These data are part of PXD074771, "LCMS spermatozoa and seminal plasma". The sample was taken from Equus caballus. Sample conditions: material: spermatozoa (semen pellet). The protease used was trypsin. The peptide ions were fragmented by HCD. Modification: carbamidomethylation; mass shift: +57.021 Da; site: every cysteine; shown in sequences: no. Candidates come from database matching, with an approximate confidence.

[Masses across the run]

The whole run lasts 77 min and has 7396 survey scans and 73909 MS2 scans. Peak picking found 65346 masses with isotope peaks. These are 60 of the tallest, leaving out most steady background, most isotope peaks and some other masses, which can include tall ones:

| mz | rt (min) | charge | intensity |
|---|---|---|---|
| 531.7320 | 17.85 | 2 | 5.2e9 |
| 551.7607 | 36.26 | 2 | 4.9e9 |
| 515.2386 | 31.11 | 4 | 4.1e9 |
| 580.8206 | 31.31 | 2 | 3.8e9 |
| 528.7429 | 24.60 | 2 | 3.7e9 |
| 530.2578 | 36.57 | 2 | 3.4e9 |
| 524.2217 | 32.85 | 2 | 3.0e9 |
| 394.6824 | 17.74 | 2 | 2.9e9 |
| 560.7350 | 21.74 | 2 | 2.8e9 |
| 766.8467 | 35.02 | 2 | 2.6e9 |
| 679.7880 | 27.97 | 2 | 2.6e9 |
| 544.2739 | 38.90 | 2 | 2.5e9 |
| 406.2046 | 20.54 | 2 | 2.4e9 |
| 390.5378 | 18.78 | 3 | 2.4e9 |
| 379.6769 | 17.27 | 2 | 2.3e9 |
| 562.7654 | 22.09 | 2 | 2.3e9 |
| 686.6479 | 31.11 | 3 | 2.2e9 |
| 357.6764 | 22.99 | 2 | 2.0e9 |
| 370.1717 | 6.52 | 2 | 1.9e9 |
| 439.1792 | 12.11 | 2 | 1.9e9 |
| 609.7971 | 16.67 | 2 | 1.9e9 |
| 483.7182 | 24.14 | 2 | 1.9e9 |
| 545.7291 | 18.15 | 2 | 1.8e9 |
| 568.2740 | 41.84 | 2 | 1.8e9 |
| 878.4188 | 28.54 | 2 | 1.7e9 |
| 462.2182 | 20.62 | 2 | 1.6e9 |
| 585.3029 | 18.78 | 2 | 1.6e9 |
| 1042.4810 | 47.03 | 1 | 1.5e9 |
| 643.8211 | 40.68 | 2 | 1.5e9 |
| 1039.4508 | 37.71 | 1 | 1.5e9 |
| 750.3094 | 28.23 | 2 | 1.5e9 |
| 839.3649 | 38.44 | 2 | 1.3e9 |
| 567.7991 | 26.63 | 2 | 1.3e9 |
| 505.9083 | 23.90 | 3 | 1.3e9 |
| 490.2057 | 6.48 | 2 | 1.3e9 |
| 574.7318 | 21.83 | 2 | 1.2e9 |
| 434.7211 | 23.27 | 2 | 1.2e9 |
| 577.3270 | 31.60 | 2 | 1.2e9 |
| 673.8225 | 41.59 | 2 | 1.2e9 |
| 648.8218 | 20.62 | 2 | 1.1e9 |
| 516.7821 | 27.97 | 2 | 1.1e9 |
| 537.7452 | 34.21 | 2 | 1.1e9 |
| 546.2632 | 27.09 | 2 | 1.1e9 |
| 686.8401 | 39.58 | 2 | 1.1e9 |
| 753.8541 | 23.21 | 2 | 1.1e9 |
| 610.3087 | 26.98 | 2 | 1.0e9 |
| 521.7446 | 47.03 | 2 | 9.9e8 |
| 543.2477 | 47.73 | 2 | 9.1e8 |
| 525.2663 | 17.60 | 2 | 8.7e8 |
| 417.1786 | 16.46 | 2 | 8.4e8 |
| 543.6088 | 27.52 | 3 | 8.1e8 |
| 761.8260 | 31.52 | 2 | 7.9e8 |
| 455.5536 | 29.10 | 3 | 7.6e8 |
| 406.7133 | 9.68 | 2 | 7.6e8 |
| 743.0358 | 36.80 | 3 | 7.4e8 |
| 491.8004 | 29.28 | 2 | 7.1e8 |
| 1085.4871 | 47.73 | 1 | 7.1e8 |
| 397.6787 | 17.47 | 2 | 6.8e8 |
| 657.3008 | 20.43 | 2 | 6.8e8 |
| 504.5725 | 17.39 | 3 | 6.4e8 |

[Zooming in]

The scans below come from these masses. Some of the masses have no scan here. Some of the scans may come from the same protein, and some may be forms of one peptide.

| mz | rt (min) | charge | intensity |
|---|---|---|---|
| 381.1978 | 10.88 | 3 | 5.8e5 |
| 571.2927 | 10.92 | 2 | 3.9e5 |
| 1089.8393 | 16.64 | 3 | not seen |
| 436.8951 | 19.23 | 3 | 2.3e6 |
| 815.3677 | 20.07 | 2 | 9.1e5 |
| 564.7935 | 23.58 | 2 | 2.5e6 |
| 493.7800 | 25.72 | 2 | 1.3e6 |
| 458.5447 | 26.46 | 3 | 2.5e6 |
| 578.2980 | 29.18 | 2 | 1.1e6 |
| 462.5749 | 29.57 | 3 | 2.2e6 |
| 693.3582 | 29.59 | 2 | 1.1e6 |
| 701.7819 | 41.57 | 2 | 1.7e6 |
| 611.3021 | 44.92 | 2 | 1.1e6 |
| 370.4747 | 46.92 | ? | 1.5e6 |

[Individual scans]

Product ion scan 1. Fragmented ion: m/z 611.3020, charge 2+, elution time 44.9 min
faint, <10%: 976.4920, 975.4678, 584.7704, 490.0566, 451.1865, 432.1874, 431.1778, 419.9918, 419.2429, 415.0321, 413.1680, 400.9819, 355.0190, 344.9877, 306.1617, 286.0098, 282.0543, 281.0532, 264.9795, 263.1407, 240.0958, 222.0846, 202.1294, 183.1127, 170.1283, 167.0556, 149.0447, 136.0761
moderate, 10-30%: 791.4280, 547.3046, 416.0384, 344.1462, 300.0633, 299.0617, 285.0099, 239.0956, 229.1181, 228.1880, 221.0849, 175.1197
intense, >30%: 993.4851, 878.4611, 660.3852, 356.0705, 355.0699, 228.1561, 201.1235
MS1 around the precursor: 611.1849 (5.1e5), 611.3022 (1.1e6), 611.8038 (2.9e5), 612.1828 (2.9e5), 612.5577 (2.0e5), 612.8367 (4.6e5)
Possible sequences:
1) DLDSMIQLMR | 99%
From: Phospholipase B-like (PLBD2, F6X085)
Fragment matches: 175.1197 y1; 201.1235 a2; 202.1294 a2 iso1; 229.1181 b2; 306.1617 y2; 344.1462 b3; 413.1680 b4-18; 419.2429 y3; 431.1778 b4; 547.3046 y4; 660.3852 y5; 791.4280 y6; 878.4611 y7; 975.4678 y8-18; 993.4851 y8

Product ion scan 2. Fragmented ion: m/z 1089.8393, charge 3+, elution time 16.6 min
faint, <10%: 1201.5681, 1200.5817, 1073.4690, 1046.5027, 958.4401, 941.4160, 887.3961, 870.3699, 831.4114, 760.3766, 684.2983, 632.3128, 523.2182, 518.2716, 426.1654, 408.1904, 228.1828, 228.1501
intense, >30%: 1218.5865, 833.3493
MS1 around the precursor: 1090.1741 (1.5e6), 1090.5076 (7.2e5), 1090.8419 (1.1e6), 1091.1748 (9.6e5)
Possible sequences: unknown

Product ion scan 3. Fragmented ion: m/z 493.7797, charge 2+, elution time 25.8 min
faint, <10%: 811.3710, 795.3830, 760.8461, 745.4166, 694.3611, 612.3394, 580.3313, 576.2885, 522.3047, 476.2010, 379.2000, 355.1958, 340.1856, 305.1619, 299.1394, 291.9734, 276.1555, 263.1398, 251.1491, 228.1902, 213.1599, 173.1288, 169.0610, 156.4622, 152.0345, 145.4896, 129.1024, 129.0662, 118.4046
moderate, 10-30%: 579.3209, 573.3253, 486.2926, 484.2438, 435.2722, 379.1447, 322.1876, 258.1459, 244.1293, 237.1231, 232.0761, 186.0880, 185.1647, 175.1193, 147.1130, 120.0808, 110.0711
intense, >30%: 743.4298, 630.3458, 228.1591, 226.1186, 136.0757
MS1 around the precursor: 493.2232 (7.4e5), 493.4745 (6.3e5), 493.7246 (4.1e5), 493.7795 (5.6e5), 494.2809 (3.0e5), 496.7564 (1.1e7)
Possible sequences:
1) GSVIGSPLEK | 99%
From: Fetuin B (FETUB, F6RRV1)
Fragment matches: 129.1024 y1-18; 147.1130 y1; 226.1186 b3-18; 244.1293 b3; 258.1459 y2-18; 276.1555 y2; 340.1856 internal PLE; 355.1958 internal IGSP; 486.2926 y4; 573.3253 y5; 612.3394 y6-18; 630.3458 y6; 743.4298 y7

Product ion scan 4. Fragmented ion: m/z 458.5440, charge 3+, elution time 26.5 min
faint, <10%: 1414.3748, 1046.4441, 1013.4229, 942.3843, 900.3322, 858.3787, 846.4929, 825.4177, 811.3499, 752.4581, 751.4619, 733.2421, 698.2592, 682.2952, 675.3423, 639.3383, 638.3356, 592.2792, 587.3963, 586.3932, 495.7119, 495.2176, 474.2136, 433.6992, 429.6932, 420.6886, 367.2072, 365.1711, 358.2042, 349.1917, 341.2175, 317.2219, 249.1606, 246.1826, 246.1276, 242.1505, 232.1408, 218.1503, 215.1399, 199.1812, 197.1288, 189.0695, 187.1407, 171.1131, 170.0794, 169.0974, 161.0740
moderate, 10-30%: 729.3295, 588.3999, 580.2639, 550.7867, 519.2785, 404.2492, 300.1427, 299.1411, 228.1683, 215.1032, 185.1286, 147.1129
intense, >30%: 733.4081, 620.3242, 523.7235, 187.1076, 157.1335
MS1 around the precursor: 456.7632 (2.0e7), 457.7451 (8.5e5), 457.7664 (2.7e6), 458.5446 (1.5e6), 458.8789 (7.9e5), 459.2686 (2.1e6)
Possible sequences:
1) DVLGMEHNEMAK | 99%
From: 6-phosphogluconate dehydrogenase, decarboxylating (PGD, A0A9L0TPP8)
Fragment matches: 147.1129 y1; 187.1076 a2; 215.1032 b2; 218.1503 y2; 349.1917 y3; 365.1711 y6^2+; 420.6886 y7-18^2+; 429.6932 y7^2+; 495.2176 y8^2+; 523.7235 y9^2+; 580.2639 y10^2+; 592.2792 y5; 729.3295 y6; 858.3787 y7; 1046.4441 y9
Further peaks fit a co-eluting peptide: ALITDSGLK (2+), giving 185.1286 b2; 404.2492 y4; 519.2785 y5; 620.3242 y6; 733.4081 y7; 846.4929 y8

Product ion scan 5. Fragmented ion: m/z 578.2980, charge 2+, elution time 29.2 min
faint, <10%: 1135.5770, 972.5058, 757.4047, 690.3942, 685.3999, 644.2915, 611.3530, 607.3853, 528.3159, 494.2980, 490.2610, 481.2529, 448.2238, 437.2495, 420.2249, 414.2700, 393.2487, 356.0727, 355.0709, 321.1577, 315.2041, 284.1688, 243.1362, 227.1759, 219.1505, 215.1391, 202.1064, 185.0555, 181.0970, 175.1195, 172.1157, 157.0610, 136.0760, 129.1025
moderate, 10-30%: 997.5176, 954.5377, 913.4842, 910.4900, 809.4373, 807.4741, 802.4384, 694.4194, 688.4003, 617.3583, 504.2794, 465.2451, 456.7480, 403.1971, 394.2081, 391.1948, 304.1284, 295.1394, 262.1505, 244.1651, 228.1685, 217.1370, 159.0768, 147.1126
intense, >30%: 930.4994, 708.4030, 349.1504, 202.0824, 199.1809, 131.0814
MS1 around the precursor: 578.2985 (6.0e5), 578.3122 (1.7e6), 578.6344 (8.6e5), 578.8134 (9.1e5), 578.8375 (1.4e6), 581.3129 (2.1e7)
Possible sequences:
1) SASTDSLTFVK | 99%
From: Carnitine O-acetyltransferase (CRAT, A0A3Q2HIU6)
Fragment matches: 129.1025 y1-18; 131.0814 a2; 147.1126 y1; 159.0768 b2; 393.2487 y3; 490.2610 y9-18^2+; 494.2980 y4; 607.3853 y5; 644.2915 b7-18; 694.4194 y6; 809.4373 y7; 910.4900 y8; 997.5176 y9
Further peaks fit a co-eluting peptide: LIQNAIIESR (2+), giving 175.1195 y1; 227.1759 b2; 262.1505 y2; 391.1948 y3; 504.2794 y4; 617.3583 y5; 688.4003 y6; 802.4384 y7; 930.4994 y8

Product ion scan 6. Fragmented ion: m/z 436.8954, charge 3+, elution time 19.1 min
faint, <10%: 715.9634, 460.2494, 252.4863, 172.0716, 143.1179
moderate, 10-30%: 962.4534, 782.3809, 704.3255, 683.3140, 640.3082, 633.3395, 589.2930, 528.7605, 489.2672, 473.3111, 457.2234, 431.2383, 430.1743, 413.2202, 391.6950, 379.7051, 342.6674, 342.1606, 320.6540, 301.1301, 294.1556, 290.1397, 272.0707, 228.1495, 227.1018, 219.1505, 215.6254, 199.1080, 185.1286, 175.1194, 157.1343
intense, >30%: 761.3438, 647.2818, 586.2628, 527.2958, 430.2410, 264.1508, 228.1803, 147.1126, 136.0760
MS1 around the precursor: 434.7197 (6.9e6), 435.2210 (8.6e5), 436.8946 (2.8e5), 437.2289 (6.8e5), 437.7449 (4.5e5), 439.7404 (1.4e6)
Possible sequences:
1) GVHYEPVPPASR | 99%
From: Phospholipase B-like (PLBD2, F6X085)
Fragment matches: 136.0760 imm. Y; 175.1194 y1; 199.1080 internal EP-28; 215.6254 y4^2+; 227.1018 internal EP; 264.1508 y5^2+; 294.1556 b3; 301.1301 internal HY; 342.1606 b6^2+; 391.6950 b7^2+; 413.2202 y4-17; 430.1743 internal HYE; 430.2410 y4; 457.2234 b4; 527.2958 y5; 586.2628 b5; 683.3140 b6; 782.3809 b7
Further peaks fit a co-eluting peptide: IGDEDIGR (2+), giving 460.2494 y4; 589.2930 y5; 704.3255 y6; 761.3438 y7

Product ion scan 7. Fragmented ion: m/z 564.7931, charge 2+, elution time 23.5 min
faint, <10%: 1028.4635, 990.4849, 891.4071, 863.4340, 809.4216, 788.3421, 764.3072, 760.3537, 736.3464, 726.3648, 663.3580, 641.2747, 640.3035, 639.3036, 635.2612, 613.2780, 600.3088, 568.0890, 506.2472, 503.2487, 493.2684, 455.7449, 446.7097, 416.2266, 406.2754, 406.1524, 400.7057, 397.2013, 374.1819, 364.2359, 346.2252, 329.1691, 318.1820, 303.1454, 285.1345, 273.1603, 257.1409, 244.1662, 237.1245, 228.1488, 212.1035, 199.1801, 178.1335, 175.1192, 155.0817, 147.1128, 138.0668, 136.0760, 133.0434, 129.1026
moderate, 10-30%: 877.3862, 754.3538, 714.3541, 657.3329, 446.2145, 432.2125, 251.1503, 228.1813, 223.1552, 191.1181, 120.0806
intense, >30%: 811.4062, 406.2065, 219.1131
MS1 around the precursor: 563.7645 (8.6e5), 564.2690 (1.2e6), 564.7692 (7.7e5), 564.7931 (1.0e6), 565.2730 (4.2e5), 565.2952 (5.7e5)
Possible sequences:
1) AFVPGGPSPGSR | 99%
From: Phospholipase B-like (PLBD2, F6X085)
Fragment matches: 120.0806 imm. F; 155.0817 internal PG; 175.1192 y1; 191.1181 a2; 212.1035 internal PGG; 219.1131 b2; 318.1820 b3; 329.1691 y7^2+; 397.2013 y9-18^2+; 406.2065 y9^2+; 416.2266 y4; 455.7449 y10^2+; 600.3088 y6; 640.3035 y7-17; 657.3329 y7; 714.3541 y8; 811.4062 y9

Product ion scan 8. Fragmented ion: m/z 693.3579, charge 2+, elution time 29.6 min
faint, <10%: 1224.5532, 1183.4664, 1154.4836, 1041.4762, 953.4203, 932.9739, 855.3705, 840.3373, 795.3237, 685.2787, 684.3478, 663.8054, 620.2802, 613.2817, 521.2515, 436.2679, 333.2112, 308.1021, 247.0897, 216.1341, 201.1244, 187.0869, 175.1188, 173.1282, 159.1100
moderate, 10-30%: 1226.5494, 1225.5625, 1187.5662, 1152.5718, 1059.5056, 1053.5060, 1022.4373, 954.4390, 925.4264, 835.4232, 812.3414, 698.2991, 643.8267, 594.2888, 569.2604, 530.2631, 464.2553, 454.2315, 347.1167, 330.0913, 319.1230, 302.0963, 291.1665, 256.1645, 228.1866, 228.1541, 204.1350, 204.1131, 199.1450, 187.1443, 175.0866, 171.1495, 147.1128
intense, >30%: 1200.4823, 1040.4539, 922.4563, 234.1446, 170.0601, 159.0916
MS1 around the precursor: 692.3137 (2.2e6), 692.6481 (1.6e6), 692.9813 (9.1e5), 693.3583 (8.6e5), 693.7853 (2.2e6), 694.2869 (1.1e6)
Possible sequences:
1) VVGAHSLEEMVSK | 99%
From: 6-phosphogluconate dehydrogenase, decarboxylating (PGD, A0A9L0TPP8)
Fragment matches: 147.1128 y1; 171.1495 a2; 199.1450 b2; 216.1341 y2-18; 234.1446 y2; 256.1645 b3; 333.2112 y3; 436.2679 a5; 464.2553 b5; 521.2515 y9-18^2+; 530.2631 y9^2+; 594.2888 y11^2+; 643.8267 y12^2+; 684.3478 parent-18^2+; 835.4232 y7; 922.4563 b9; 1053.5060 b10; 1059.5056 y9; 1152.5718 b11; 1187.5662 y11

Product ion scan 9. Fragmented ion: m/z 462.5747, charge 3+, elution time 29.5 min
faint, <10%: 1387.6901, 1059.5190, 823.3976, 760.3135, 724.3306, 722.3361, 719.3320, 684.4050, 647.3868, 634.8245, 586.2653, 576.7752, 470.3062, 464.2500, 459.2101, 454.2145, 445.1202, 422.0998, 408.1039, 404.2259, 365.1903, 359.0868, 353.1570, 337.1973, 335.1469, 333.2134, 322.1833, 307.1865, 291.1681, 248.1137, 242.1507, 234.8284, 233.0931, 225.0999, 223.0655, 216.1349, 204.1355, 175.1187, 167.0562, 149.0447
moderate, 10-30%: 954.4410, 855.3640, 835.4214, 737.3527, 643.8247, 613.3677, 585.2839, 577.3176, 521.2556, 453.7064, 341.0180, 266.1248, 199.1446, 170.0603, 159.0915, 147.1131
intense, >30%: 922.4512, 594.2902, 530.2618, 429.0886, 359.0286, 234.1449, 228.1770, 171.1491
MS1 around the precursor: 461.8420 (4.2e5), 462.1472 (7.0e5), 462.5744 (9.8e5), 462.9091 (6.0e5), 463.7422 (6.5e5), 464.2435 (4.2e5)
The same neutral mass as scan 8, in a different charge state and at about the same time. Shared peaks include scan 8's y1, y2, y3, y7, y9, y9^2+, y11^2+ and y12^2+.
Possible sequences:
1) VVGAHSLEEMVSK | 99%
From: 6-phosphogluconate dehydrogenase, decarboxylating (PGD, A0A9L0TPP8)
Fragment matches: 147.1131 y1; 171.1491 a2; 199.1446 b2; 216.1349 y2-18; 234.1449 y2; 266.1248 internal GAH; 333.2134 y3; 353.1570 y6-17^2+; 365.1903 internal VGAH; 459.2101 internal SLEE; 464.2500 y4; 521.2556 y9-18^2+; 530.2618 y9^2+; 585.2839 y11-18^2+; 594.2902 y11^2+; 634.8245 y12-18^2+; 643.8247 y12^2+; 722.3361 y6; 835.4214 y7; 1059.5190 y9

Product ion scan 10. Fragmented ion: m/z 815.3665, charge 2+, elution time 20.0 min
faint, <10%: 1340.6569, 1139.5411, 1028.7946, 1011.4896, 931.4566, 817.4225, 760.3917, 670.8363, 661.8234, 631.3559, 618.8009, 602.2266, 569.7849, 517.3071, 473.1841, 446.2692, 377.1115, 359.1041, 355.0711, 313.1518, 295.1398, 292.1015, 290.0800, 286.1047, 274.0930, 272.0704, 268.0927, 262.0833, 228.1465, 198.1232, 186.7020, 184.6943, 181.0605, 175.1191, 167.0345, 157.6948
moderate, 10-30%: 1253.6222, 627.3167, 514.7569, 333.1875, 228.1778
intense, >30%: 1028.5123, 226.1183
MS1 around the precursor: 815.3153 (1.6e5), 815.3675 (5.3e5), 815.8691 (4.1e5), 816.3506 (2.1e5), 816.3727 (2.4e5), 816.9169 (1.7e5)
Possible sequences:
1) ECSPQPNGENAISAR | 99%
From: Phospholipase B-like (PLBD2, F6X085)
Fragment matches: 175.1191 y1; 198.1232 internal PQ-28; 226.1183 internal PQ; 228.1465 y2-18; 262.0833 a2; 272.0704 b2-18; 290.0800 b2; 295.1398 internal SPQ-18; 313.1518 internal SPQ; 333.1875 y3; 359.1041 b3-18; 377.1115 b3; 446.2692 y4; 473.1841 internal CSPQ; 514.7569 y10^2+; 517.3071 y5; 569.7849 y11-18^2+; 602.2266 b5; 618.8009 y12-17^2+; 627.3167 y12^2+; 631.3559 y6; 661.8234 y13-18^2+; 670.8363 y13^2+; 760.3917 y7; 817.4225 y8; 931.4566 y9; 1011.4896 y10-17; 1028.5123 y10; 1139.5411 y11-17; 1253.6222 y12; 1340.6569 y13

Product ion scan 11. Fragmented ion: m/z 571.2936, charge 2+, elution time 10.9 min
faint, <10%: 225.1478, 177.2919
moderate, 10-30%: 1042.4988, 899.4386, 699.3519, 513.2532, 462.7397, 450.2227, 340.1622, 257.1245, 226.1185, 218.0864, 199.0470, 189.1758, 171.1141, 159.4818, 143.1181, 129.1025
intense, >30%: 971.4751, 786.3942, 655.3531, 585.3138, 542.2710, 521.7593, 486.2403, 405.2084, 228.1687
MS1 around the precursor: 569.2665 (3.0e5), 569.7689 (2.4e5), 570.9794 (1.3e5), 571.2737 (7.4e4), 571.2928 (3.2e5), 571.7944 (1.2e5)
Possible sequences:
1) VAGQMLHGGGSK | 99%
From: Carnitine O-acetyltransferase (CRAT, A0A3Q2HIU6)
Fragment matches: 129.1025 y1-18; 143.1181 a2; 171.1141 b2; 257.1245 internal AGQ; 405.2084 y5; 486.2403 y10^2+; 521.7593 y11^2+; 542.2710 y6; 655.3531 y7; 786.3942 y8; 971.4751 y10

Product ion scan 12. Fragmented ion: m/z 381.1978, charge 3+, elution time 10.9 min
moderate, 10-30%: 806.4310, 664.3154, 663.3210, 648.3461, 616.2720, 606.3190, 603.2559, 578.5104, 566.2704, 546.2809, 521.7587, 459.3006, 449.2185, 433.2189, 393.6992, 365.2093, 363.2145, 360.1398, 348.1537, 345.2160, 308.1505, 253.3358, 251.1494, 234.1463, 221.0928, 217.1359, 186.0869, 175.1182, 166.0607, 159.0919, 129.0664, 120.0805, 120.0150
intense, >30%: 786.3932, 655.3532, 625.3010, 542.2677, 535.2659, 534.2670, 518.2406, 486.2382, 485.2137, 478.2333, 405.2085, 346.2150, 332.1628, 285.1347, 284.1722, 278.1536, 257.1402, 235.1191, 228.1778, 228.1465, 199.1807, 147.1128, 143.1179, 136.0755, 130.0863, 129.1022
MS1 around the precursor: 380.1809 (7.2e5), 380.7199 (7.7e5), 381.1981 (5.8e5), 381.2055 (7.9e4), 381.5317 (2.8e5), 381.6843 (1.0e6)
The same neutral mass as scan 11, at another charge and at about the same time. Shared peaks include that scan's y5, y6, y7, y8, y10^2+ and y11^2+.
Possible sequences:
1) VAGQMLHGGGSK | 99%
From: Carnitine O-acetyltransferase (CRAT, A0A3Q2HIU6)
Fragment matches: 129.1022 y1-18; 130.0863 y1-17; 143.1179 a2; 147.1128 y1; 234.1463 y2; 393.6992 y8^2+; 405.2085 y5; 449.2185 y9-17^2+; 486.2382 y10^2+; 521.7587 y11^2+; 542.2677 y6; 655.3532 y7; 786.3932 y8

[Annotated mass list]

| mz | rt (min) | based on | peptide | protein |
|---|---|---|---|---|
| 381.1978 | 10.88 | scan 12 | VAGQMLHGGGSK | CRAT |
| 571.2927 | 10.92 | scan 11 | VAGQMLHGGGSK | CRAT |
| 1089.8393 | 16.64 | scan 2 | no label | - |
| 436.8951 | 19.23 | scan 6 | GVHYEPVPPASR | PLBD2 |
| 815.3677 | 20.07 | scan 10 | ECSPQPNGENAISAR | PLBD2 |
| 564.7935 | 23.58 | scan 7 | AFVPGGPSPGSR | PLBD2 |
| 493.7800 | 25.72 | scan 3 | GSVIGSPLEK | FETUB |
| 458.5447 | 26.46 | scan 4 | DVLGMEHNEMAK | PGD |
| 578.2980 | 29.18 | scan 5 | SASTDSLTFVK | CRAT |
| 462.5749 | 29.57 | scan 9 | VVGAHSLEEMVSK | PGD |
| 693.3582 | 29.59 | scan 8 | VVGAHSLEEMVSK | PGD |
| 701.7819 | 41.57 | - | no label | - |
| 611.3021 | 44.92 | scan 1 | DLDSMIQLMR | PLBD2 |
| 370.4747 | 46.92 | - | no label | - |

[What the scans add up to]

- Scans 1, 6, 7 and 10: 4 peptides of Phospholipase B-like (PLBD2, F6X085). These scans cover residues 49-60, 397-408, 483-492 and 506-520 of its 601 residues.
- Scans 4, 8 and 9: 2 peptides of 6-phosphogluconate dehydrogenase, decarboxylating (PGD, A0A9L0TPP8). These scans cover residues 109-121 and 264-275 of its 540 residues.
- Scans 5, 11 and 12: 2 peptides of Carnitine O-acetyltransferase (CRAT, A0A3Q2HIU6). These scans cover residues 306-317 and 472-482 of its 628 residues.